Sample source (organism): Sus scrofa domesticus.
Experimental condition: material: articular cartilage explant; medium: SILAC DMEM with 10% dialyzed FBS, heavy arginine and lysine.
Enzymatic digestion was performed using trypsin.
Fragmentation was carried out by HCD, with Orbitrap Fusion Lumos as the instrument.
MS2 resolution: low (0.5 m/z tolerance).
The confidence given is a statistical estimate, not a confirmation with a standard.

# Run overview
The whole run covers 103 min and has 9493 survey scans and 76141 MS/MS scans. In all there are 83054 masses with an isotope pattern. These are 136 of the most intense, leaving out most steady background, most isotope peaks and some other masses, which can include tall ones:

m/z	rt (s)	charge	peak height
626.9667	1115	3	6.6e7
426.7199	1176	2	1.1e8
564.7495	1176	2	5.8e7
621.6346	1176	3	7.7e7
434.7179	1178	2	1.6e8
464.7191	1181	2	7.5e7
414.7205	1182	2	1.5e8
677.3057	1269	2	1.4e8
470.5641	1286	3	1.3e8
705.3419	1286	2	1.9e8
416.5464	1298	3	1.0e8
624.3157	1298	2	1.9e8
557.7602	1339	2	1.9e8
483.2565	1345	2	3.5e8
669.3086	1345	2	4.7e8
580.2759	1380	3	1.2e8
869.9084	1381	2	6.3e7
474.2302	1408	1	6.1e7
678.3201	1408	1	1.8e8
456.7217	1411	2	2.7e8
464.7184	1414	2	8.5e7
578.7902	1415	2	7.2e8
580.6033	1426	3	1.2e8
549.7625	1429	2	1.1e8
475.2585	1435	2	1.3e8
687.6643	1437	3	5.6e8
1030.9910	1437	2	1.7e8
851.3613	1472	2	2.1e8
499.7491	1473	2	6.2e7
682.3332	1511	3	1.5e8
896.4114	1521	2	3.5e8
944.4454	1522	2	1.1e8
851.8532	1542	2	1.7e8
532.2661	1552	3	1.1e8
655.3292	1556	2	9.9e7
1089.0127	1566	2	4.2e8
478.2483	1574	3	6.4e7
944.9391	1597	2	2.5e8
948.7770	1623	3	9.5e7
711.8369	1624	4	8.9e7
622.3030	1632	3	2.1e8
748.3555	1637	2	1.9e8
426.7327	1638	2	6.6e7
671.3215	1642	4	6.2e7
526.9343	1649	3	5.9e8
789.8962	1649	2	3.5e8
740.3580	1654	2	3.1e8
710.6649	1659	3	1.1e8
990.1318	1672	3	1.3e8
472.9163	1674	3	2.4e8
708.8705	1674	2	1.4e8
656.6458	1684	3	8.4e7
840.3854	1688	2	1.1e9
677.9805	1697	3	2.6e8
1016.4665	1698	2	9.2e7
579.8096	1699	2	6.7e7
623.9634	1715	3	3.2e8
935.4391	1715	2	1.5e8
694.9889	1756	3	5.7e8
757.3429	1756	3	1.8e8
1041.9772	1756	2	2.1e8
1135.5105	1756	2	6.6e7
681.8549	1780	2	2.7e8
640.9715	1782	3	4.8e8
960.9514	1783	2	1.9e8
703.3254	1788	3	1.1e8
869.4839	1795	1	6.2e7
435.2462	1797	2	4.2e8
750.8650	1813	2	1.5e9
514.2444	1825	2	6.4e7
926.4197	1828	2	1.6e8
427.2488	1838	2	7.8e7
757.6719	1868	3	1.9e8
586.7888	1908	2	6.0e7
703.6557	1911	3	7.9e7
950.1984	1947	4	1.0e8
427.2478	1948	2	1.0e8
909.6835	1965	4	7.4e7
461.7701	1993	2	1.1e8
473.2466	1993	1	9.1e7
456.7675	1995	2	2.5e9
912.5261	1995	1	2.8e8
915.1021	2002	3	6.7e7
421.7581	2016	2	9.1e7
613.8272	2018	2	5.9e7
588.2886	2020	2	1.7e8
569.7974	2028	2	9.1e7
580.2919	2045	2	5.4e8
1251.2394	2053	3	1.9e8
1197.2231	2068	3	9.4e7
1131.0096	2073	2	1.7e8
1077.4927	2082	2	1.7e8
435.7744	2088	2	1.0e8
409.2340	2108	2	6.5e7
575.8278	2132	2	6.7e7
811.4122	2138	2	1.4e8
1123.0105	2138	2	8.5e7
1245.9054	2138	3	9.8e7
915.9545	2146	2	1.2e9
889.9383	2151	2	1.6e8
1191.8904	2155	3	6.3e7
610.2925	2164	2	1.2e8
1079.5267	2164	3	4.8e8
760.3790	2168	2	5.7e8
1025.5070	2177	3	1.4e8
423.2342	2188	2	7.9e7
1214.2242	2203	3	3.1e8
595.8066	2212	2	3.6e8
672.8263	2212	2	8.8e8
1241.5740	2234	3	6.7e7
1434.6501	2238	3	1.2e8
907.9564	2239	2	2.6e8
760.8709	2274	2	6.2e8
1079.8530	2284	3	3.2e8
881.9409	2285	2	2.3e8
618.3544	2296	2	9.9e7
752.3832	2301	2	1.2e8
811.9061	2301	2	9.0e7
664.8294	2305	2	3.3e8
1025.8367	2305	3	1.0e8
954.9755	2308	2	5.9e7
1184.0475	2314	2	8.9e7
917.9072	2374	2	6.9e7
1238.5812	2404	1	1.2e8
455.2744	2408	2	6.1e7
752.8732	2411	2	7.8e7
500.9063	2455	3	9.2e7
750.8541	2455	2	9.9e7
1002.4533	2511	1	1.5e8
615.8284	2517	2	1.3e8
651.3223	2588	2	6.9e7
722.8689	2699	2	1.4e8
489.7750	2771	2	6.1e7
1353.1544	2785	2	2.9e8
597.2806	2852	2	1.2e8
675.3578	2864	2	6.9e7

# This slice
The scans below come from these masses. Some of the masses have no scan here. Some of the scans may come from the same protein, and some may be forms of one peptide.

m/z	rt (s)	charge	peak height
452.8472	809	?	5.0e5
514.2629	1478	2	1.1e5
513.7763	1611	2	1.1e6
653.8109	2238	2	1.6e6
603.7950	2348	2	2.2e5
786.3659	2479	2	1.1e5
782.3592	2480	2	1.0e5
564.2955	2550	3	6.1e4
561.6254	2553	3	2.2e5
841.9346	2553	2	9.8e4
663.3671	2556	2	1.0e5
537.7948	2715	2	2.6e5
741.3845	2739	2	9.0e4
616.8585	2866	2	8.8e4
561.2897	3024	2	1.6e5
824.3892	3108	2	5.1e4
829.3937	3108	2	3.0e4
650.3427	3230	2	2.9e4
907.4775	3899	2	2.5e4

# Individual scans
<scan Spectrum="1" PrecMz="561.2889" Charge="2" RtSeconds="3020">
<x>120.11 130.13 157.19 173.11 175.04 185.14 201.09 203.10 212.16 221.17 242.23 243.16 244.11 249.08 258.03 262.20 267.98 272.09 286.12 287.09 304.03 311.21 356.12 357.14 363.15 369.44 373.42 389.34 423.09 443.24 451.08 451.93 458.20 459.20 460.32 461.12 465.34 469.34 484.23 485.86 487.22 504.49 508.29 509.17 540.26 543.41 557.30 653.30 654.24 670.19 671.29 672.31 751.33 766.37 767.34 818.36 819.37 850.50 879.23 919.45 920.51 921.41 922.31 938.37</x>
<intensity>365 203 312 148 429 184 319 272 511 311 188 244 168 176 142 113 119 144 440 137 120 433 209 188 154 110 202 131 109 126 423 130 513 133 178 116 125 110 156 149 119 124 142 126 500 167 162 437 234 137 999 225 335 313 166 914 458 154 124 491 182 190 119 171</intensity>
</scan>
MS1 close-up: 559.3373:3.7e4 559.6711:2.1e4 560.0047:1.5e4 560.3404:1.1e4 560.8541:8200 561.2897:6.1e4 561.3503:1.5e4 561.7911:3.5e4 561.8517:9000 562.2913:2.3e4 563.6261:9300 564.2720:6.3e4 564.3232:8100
Potential peptides:
1) DSTFNVFVGK(+8.01)	0.99
Peak assignments:
  120.11 F immonium
  175.04 a2
  203.10 b2
  212.16 y2
  286.12 b3-18
  304.03 b3
  311.21 y3
  423.09 a4
  451.08 b4
  451.93 b4 iso1
  458.20 y4
  459.20 y4 iso1
  460.32 y8(2+)
  557.30 y5
  671.29 y6
  672.31 y6 iso1
  818.36 y7
  819.37 y7 iso1
  919.45 y8
  920.51 y8 iso1

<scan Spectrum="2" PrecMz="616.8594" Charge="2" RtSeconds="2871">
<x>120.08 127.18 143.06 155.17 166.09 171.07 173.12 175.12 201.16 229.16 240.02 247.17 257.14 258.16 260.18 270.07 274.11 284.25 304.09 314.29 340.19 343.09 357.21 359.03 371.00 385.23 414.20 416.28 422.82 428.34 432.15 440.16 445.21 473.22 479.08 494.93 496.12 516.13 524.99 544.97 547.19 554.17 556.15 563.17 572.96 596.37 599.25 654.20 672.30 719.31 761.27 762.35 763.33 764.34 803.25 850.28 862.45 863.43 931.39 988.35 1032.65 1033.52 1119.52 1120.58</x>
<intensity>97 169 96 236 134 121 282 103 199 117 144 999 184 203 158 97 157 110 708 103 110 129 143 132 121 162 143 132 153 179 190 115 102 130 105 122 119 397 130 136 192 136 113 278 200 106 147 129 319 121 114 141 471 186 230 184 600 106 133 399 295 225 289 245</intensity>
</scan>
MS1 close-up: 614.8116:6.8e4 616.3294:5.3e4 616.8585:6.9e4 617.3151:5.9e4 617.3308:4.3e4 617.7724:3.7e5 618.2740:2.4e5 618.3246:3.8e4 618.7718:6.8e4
Potential peptides:
1) ISGLVTDVTSLK	0.98
Peak assignments:
  173.12 a2
  201.16 b2
  240.02 b3-18
  258.16 b3
  260.18 y2
  371.00 b4
  547.19 y5
  763.33 y7
  764.34 y7 iso1
  862.45 y8
  863.43 y8 iso1
  1032.65 y10
  1033.52 y10 iso1
  1119.52 y11
  1120.58 y11 iso1

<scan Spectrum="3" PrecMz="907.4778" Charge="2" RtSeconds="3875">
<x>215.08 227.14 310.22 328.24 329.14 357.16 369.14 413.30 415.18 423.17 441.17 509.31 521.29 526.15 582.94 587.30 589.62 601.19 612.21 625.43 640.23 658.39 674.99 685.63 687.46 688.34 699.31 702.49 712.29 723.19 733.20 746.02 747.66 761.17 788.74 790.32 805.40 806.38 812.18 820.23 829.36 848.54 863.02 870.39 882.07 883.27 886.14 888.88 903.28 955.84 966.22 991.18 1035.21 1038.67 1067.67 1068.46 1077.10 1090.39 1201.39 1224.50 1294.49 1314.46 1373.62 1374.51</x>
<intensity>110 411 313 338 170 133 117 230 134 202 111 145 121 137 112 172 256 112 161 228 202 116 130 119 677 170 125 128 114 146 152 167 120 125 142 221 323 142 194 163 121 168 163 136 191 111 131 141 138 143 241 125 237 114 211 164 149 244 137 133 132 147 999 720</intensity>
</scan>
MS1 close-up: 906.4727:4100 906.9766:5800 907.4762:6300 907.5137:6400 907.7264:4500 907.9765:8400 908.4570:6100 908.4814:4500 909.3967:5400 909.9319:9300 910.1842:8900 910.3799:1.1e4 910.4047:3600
Potential peptides:
1) IITIPPFLAYGEDGDGK(+8.01)	0.60
2) other	0.40
Peak assignments:
  227.14 b2
  310.22 b3-18
  328.24 b3
  413.30 a4
  441.17 b4
  687.46 y13(2+)
  1373.62 y13
  1374.51 y13 iso1

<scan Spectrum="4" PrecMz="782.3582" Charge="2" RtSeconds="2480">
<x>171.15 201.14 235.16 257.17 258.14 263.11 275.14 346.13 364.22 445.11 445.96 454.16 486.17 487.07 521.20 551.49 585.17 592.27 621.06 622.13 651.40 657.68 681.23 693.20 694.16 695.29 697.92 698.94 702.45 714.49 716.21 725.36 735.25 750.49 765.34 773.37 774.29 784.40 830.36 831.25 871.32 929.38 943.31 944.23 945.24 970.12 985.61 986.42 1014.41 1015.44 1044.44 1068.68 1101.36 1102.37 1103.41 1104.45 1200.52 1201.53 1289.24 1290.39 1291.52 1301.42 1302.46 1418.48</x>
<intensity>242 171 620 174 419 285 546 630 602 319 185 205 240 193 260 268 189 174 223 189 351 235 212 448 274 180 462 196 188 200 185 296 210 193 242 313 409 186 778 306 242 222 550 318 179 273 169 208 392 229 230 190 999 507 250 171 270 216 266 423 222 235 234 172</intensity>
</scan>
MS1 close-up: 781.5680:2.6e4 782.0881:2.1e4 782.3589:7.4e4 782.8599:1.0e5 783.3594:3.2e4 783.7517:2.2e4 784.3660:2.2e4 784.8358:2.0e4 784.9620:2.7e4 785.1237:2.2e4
Potential peptides:
1) DFTVSALHGDMDQK	0.99
Peak assignments:
  235.16 a2
  257.17 y2-18
  263.11 b2
  275.14 y2
  346.13 b3-18
  364.22 b3
  445.11 b4-18
  521.20 y4
  551.49 y10(2+)
  621.06 b6
  651.40 y12(2+)
  693.20 y6
  773.37 precursor-18(2+)
  774.29 precursor-17(2+)
  830.36 y7
  831.25 y7 iso1
  871.32 b8
  943.31 y8
  944.23 y8 iso1
  1014.41 y9
  1015.44 y9 iso1
  1101.36 y10
  1102.37 y10 iso1
  1200.52 y11
  1201.53 y11 iso1
  1301.42 y12
  1302.46 y12 iso1

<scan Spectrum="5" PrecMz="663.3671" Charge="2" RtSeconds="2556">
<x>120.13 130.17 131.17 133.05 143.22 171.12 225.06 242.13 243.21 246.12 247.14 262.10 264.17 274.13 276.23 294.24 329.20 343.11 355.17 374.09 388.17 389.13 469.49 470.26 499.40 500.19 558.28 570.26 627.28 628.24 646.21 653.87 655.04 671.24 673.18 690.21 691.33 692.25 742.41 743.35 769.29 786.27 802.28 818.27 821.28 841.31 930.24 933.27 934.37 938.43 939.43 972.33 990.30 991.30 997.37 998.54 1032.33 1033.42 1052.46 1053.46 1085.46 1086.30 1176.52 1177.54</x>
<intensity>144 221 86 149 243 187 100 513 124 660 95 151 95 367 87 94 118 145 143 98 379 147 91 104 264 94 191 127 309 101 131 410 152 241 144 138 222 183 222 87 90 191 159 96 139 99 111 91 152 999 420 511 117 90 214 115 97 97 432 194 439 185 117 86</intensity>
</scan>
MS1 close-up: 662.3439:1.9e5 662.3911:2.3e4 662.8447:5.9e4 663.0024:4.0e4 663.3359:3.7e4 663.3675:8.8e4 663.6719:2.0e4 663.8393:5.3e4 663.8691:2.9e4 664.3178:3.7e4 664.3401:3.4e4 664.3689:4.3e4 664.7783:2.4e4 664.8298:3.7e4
Potential peptides:
1) C(+57.02)LNPVAITNPVK	0.99
Peak assignments:
  133.05 a1
  246.12 y2 or a2
  274.13 b2
  343.11 y3
  388.17 b3
  558.28 y5
  653.87 precursor-18(2+)
  671.24 y6
  742.41 y7
  743.35 y7 iso1
  841.31 y8
  938.43 y9
  939.43 y9 iso1
  1052.46 y10
  1053.46 y10 iso1

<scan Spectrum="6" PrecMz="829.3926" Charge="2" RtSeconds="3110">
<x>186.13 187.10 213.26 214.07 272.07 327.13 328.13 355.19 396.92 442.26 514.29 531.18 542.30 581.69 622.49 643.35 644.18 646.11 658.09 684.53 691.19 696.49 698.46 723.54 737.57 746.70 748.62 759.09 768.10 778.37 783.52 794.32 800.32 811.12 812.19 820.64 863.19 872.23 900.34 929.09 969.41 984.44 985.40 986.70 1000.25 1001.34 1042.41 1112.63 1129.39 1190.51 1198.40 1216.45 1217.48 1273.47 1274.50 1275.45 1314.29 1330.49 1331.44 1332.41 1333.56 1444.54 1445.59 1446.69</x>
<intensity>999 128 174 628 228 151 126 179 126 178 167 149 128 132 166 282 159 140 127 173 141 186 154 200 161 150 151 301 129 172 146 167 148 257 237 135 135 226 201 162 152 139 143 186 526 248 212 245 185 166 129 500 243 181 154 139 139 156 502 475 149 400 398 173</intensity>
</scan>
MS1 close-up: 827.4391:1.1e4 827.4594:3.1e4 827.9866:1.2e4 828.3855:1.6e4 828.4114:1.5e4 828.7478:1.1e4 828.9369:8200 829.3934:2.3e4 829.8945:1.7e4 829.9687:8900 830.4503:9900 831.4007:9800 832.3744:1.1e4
Potential peptides:
1) NVLDSEDEIEELSR(+10.01)	0.99
Peak assignments:
  186.13 a2
  214.07 b2
  272.07 y2
  327.13 b3
  442.26 b4
  514.29 y4
  643.35 y5
  658.09 b6
  1000.25 y8
  1001.34 y8 iso1
  1129.39 y9
  1198.40 y10-18
  1216.45 y10
  1217.48 y10 iso1
  1273.47 b11
  1274.50 b11 iso1
  1331.44 y11
  1332.41 y11 iso1
  1444.54 y12
  1445.59 y12 iso1

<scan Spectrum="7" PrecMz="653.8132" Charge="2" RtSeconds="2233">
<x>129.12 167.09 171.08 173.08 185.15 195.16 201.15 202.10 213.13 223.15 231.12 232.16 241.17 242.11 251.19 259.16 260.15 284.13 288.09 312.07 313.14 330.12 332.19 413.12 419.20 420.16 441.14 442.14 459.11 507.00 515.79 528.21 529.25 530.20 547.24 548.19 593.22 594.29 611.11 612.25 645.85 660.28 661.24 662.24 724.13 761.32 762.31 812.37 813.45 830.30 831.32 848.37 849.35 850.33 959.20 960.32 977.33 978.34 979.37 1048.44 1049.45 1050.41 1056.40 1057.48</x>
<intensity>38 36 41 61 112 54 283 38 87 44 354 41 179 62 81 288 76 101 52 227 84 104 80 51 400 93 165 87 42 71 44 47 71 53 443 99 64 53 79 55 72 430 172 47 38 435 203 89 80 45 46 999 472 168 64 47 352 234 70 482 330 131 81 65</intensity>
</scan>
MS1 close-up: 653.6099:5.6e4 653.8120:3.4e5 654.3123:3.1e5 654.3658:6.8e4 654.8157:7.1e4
Potential peptides:
1) EEAESTLQSFR(+10.01)	0.99
Peak assignments:
  167.09 y1-18
  185.15 y1
  231.12 a2
  241.17 b2-18
  259.16 b2
  312.07 b3-18
  330.12 b3
  332.19 y2
  419.20 y3
  420.16 y3 iso1
  441.14 b4-18
  459.11 b4
  528.21 b5-18
  529.25 y4-18
  547.24 y4
  548.19 y4 iso1
  660.28 y5
  661.24 y5 iso1
  761.32 y6
  762.31 y6 iso1
  830.30 y7-18
  831.32 y7-17
  848.37 y7
  849.35 y7 iso1
  977.33 y8
  978.34 y8 iso1
  1048.44 y9
  1049.45 y9 iso1

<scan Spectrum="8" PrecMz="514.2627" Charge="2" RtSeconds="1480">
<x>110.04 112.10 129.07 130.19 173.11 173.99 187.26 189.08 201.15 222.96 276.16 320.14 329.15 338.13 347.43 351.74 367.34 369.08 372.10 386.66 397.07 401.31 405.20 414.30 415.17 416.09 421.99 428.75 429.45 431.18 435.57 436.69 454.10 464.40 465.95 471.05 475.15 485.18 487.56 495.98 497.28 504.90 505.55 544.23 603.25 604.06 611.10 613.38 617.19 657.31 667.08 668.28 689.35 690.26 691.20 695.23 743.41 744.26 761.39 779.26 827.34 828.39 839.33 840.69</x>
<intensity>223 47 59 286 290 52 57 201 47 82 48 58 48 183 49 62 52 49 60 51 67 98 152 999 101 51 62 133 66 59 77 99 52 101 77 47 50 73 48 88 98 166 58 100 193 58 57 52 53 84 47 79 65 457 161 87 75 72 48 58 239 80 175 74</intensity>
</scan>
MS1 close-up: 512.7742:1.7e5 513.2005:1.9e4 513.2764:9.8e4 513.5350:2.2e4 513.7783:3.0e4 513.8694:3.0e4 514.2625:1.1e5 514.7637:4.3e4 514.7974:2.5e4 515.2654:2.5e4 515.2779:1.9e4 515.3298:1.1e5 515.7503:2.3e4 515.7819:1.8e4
Potential peptides:
1) TVHSGDFVR(+10.01)	0.99
Peak assignments:
  110.04 H immonium
  173.11 a2
  201.15 b2
  320.14 b3-18
  338.13 b3
  414.30 y7(2+)
  431.18 y3
  603.25 y5
  604.06 y5 iso1
  690.26 y6
  691.20 y6 iso1
  827.34 y7
  828.39 y7 iso1

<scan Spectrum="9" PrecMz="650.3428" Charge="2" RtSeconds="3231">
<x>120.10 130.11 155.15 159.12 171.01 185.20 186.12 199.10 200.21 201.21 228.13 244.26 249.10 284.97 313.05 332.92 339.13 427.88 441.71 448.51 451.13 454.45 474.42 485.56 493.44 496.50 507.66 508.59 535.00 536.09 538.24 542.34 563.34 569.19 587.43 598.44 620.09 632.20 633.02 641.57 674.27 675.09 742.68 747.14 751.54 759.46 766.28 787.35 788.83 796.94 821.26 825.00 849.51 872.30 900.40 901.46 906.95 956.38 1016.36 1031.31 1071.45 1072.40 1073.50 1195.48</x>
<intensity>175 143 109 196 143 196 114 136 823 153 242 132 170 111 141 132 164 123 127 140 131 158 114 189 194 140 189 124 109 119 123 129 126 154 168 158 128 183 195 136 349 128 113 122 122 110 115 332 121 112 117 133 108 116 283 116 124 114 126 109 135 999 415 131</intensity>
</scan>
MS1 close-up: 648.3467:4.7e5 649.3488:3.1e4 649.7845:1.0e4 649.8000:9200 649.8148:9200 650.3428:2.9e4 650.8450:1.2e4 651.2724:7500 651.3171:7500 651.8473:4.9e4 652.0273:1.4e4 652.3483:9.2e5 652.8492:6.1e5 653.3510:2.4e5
Potential peptides:
1) NIGDLLSSSIDR(+10.01)	0.99
Peak assignments:
  185.20 y1
  200.21 a2
  228.13 b2
  284.97 b3
  569.19 y5-18
  587.43 y5
  641.57 precursor-18(2+)
  674.27 y6
  675.09 y6 iso1
  787.35 y7
  900.40 y8
  901.46 y8 iso1
  1072.40 y10
  1073.50 y10 iso1

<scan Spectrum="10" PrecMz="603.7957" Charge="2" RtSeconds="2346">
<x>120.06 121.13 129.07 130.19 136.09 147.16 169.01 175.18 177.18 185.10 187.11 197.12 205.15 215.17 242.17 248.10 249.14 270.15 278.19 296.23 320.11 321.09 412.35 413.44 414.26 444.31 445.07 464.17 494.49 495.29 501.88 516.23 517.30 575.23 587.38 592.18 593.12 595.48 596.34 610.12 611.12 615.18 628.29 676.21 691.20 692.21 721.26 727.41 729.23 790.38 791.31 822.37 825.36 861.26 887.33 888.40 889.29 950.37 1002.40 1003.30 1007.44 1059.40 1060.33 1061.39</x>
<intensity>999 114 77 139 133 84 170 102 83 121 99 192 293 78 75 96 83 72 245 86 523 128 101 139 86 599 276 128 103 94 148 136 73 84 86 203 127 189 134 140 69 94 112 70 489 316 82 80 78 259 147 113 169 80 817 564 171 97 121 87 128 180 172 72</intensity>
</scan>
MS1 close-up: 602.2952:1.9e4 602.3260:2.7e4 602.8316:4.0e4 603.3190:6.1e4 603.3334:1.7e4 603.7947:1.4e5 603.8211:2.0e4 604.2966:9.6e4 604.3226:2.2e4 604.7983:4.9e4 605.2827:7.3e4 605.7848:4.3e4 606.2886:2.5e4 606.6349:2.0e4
Potential peptides:
1) FGDPVVQADMK	0.99
Peak assignments:
  129.07 y1-18
  147.16 y1
  177.18 a2
  187.11 b2-18
  205.15 b2
  278.19 y2
  320.11 b3
  444.31 y8(2+)
  464.17 y4
  501.88 y9(2+)
  516.23 b5
  575.23 y5-17
  592.18 y5
  615.18 b6
  691.20 y6
  790.38 y7
  791.31 y7 iso1
  887.33 y8
  888.40 y8 iso1
  1002.40 y9
  1003.30 y9 iso1
  1059.40 y10

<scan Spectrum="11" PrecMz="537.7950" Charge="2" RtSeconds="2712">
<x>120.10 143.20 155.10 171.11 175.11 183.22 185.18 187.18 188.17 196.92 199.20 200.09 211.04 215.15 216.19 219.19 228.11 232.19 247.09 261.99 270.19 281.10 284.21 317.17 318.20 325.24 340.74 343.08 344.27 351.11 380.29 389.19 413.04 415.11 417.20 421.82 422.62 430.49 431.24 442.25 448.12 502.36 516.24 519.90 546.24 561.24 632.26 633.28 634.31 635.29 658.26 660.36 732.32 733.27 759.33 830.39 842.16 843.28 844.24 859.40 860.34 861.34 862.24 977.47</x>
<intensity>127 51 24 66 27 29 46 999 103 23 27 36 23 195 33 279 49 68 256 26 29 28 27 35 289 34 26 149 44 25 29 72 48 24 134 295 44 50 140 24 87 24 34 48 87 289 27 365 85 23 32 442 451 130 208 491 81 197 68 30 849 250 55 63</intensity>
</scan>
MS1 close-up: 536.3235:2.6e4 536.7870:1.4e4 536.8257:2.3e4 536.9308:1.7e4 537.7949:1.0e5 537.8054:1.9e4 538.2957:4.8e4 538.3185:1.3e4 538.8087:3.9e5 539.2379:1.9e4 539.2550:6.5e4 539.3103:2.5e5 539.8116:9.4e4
Potential peptides:
1) TIQVSDFVR(+10.01)	0.99
Peak assignments:
  120.10 F immonium
  185.18 y1
  187.18 a2
  215.15 b2
  284.21 y2
  317.17 y5(2+)
  325.24 b3-18
  343.08 b3
  421.82 y7-18(2+)
  431.24 y3
  442.25 b4
  546.24 y4
  633.28 y5
  634.31 y5 iso1
  732.32 y6
  733.27 y6 iso1
  843.28 y7-17
  844.24 y7-17 iso1
  860.34 y7
  861.34 y7 iso1

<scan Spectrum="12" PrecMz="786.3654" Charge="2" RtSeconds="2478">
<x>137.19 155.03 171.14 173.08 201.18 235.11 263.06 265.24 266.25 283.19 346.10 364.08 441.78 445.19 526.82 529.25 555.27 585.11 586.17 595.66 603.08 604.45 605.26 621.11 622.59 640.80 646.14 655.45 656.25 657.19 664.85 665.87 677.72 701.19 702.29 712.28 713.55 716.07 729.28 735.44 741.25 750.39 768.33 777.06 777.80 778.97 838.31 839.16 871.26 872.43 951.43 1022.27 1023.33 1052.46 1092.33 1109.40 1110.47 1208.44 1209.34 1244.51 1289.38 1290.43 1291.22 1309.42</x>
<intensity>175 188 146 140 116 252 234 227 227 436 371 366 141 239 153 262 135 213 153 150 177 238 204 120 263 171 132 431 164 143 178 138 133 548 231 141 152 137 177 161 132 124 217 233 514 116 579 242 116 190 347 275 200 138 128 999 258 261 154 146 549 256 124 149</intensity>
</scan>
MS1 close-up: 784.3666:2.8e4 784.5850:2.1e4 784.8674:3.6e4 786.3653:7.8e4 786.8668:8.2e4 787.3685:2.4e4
Compared with scan 4, this peptide measures about 8.01 Da heavier. Shared peaks include that scan's b2, b3, b6 and b8. Shifted by that mass: that scan's y2 to 283.19, y4 to 529.25, y6 to 701.19, y7 to 838.31, y8 to 951.43.
Potential peptides:
1) DFTVSALHGDMDQK(+8.01)	0.99
Peak assignments:
  155.03 y1
  235.11 a2
  263.06 b2
  283.19 y2
  346.10 b3-18
  364.08 b3
  445.19 b4-18
  529.25 y4
  555.27 y10(2+)
  603.08 b6-18
  621.11 b6
  655.45 y12(2+)
  701.19 y6
  702.29 y6 iso1
  838.31 y7
  839.16 y7 iso1
  871.26 b8
  951.43 y8
  1022.27 y9
  1023.33 y9 iso1
  1092.33 y10-17
  1109.40 y10
  1110.47 y10 iso1
  1208.44 y11
  1209.34 y11 iso1
  1289.38 b12
  1290.43 b12 iso1
  1309.42 y12

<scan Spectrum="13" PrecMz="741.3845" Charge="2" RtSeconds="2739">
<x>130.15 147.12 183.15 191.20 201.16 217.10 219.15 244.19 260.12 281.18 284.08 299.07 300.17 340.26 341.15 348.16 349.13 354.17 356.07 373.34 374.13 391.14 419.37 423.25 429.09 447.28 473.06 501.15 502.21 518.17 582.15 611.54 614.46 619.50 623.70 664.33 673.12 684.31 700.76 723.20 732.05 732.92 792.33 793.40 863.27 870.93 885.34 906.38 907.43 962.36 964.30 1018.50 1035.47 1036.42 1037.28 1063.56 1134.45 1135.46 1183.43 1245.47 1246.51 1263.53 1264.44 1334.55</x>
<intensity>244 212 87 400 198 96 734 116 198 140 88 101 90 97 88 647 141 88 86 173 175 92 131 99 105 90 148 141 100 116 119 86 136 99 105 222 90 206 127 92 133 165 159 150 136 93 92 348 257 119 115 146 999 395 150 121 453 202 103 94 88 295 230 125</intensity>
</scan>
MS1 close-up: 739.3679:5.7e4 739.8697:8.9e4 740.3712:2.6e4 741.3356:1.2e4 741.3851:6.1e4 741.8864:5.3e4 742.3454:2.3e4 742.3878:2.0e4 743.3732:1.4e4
Potential peptides:
1) FAEVENQYQLLK	0.99
Peak assignments:
  147.12 y1
  191.20 a2
  201.16 b2-18
  219.15 b2
  260.12 y2
  348.16 b3
  373.34 y3
  429.09 b4-18
  447.28 b4
  501.15 y4
  518.17 y8(2+)
  664.33 y5
  673.12 b6-17
  792.33 y6
  906.38 y7
  907.43 y7 iso1
  964.30 b8-17
  1018.50 y8-17
  1035.47 y8
  1036.42 y8 iso1
  1134.45 y9
  1135.46 y9 iso1
  1263.53 y10
  1264.44 y10 iso1
  1334.55 y11

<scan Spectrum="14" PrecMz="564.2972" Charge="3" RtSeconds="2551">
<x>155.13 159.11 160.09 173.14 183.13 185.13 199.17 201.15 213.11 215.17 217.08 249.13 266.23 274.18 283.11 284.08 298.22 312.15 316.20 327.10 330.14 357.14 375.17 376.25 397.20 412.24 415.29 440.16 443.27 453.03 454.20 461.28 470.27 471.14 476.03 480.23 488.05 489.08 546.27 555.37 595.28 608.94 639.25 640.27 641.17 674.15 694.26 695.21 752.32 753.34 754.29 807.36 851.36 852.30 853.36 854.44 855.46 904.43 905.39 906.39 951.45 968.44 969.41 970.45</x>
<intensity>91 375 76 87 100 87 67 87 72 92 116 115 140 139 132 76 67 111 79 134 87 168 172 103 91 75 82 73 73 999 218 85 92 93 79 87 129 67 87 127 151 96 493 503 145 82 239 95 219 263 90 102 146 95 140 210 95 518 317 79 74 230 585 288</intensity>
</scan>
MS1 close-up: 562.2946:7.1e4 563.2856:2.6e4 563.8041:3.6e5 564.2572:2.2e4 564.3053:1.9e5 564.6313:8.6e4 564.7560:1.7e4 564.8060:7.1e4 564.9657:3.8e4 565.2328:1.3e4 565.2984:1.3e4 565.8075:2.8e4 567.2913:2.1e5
Potential peptides:
1) ETNLESLPLVDTHSK(+8.01)	0.99
Peak assignments:
  155.13 y1
  213.11 b2-18
  298.22 y5(2+)
  327.10 b3-18
  440.16 b4-18
  453.03 y8(2+)
  480.23 y4
  595.28 y5
  674.15 b6 or y12(2+)
  694.26 y6
  695.21 y6 iso1
  807.36 y7
  904.43 y8
  905.39 y8 iso1

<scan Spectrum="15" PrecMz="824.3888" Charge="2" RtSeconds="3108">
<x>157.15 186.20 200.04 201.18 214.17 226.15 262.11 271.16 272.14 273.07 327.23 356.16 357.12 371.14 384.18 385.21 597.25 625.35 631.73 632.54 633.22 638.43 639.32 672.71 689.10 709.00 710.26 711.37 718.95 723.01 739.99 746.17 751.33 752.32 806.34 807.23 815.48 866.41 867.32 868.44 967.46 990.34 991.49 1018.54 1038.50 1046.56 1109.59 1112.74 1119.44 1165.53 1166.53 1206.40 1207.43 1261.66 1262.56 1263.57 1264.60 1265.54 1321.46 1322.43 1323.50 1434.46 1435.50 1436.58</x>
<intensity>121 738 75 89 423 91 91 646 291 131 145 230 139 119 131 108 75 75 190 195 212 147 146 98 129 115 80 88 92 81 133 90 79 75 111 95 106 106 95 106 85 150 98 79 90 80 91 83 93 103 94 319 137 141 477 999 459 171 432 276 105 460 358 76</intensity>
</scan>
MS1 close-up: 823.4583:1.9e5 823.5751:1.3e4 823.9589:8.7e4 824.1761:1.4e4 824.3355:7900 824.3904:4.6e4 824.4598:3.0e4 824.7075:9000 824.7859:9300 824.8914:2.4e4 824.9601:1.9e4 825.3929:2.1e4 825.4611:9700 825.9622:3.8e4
Relative to scan 6, this peptide measures about 10.01 Da lighter. Shared peaks include that scan's b2 and b3. Moved by the same mass: that scan's y2 to 262.11, y5 to 633.22, y8 to 990.34, y9 to 1119.44, y10 to 1206.40.
Potential peptides:
1) NVLDSEDEIEELSR	0.99
Peak assignments:
  186.20 a2
  214.17 b2
  262.11 y2
  327.23 b3
  633.22 y5
  746.17 y6
  815.48 precursor-18(2+)
  990.34 y8
  991.49 y8 iso1
  1119.44 y9
  1206.40 y10
  1207.43 y10 iso1
  1321.46 y11
  1322.43 y11 iso1
  1434.46 y12
  1435.50 y12 iso1

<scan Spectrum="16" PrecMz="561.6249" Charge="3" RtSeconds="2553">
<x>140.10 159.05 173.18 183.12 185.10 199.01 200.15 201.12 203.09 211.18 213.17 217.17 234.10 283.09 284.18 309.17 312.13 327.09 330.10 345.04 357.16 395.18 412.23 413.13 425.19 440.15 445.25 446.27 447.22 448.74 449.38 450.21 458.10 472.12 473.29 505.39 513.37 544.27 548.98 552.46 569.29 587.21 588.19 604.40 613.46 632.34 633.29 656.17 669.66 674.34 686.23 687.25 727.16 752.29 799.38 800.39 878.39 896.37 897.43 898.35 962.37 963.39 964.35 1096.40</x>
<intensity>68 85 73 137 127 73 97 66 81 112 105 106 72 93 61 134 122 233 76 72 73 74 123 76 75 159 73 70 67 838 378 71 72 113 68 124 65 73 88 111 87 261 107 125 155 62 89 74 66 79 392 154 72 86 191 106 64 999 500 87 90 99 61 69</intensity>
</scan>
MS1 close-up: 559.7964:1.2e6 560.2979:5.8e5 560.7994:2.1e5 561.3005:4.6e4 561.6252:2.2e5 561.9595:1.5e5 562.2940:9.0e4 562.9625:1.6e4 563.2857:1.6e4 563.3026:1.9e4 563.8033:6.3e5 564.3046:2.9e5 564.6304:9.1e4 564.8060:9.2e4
Compared with scan 14, the neutral mass is about 8.02 Da lighter. Moved by the same mass, divided by the ion's charge: scan 14's y4 to 472.12, y6 to 686.23, y7 to 799.38, y8 to 896.37, y8(2+) to 448.74.
Potential peptides:
1) ETNLESLPLVDTHSK	0.99
Peak assignments:
  203.09 a2
  234.10 y2
  327.09 b3-18
  345.04 b3
  448.74 y8(2+)
  458.10 b4
  472.12 y4
  505.39 y9(2+)
  548.98 y10(2+) or b10(2+)
  587.21 y5 or b5
  604.40 y11-18(2+)
  613.46 y11(2+)
  656.17 b6-18
  674.34 b6
  686.23 y6
  687.25 y6 iso1
  799.38 y7
  800.39 y7 iso1
  878.39 y8-18
  896.37 y8
  897.43 y8 iso1

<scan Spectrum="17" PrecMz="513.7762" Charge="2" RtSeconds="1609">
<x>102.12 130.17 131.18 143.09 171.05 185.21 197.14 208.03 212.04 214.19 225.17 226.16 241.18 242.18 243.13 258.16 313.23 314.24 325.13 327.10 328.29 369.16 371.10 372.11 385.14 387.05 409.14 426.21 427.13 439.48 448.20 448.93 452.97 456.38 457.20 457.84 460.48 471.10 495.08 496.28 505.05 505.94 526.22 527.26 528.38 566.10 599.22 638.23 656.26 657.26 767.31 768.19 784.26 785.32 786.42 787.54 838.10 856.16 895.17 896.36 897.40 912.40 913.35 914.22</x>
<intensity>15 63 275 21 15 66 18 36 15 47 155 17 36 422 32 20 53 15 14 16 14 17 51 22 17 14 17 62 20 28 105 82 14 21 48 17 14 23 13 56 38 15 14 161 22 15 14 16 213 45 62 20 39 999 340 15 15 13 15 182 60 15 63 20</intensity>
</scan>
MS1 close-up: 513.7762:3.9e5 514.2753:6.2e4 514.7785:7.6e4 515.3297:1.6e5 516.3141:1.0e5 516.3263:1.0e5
Potential peptides:
1) LQEETLQR(+10.01)	0.99
Peak assignments:
  185.21 y1
  214.19 a2
  225.17 b2-17
  242.18 b2
  313.23 y2
  371.10 b3
  426.21 y3
  427.13 y3 iso1
  448.20 y7-18(2+)
  457.20 y7(2+)
  527.26 y4
  528.38 y4 iso1
  656.26 y5
  657.26 y5 iso1
  767.31 y6-18
  768.19 y6-18 iso1
  785.32 y6
  786.42 y6 iso1
  896.36 y7-17
  897.40 y7-17 iso1
  913.35 y7
  914.22 y7 iso1

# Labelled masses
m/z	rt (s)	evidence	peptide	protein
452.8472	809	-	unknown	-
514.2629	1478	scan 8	TVHSGDFVR(+10.01)	FKBP9
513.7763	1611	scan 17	LQEETLQR(+10.01)	VIM
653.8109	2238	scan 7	EEAESTLQSFR(+10.01)	VIM
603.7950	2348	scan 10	FGDPVVQADMK	HSPA1B
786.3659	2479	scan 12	DFTVSALHGDMDQK(+8.01)	EIF4A2
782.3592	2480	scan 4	DFTVSALHGDMDQK	EIF4A2
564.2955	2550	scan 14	ETNLESLPLVDTHSK(+8.01)	VIM
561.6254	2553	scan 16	ETNLESLPLVDTHSK	VIM
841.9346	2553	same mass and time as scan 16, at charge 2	ETNLESLPLVDTHSK	VIM
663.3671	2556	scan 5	C(+57.02)LNPVAITNPVK	SLPI
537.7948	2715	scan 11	TIQVSDFVR(+10.01)	FKBP9
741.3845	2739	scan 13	FAEVENQYQLLK	IKBIP
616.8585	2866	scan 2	ISGLVTDVTSLK	IKBIP
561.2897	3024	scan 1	DSTFNVFVGK(+8.01)	FKBP9
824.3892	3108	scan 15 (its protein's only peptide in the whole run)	NVLDSEDEIEELSR	Chitinase domain-containing protein 1 (A0A8D0ZNY9) (rests on one peptide)
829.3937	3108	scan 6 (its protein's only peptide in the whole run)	NVLDSEDEIEELSR(+10.01)	Chitinase domain-containing protein 1 (A0A8D0ZNY9) (rests on one peptide)
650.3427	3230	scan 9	NIGDLLSSSIDR(+10.01)	IKBIP
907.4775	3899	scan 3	IITIPPFLAYGEDGDGK(+8.01) (uncertain)	FKBP9, if the peptide is right

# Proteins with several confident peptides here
- Scans 1, 8 and 11: 3 peptides of peptidylprolyl isomerase (FKBP9, A0A4X1SQU9). These scans cover residues 54-62, 82-91 and 166-174 of its 574 residues. Scan 3 may belong here too.
- Scans 2, 9 and 13: 3 peptides of IKBKB interacting protein (IKBIP, A0A4X1SQH7). These scans cover residues 68-79, 181-192 and 212-223 of its 349 residues.
- Scans 7, 14, 16 and 17: 3 peptides of Vimentin (VIM, P02543). These scans cover residues 189-207 and 425-439 of its 466 residues.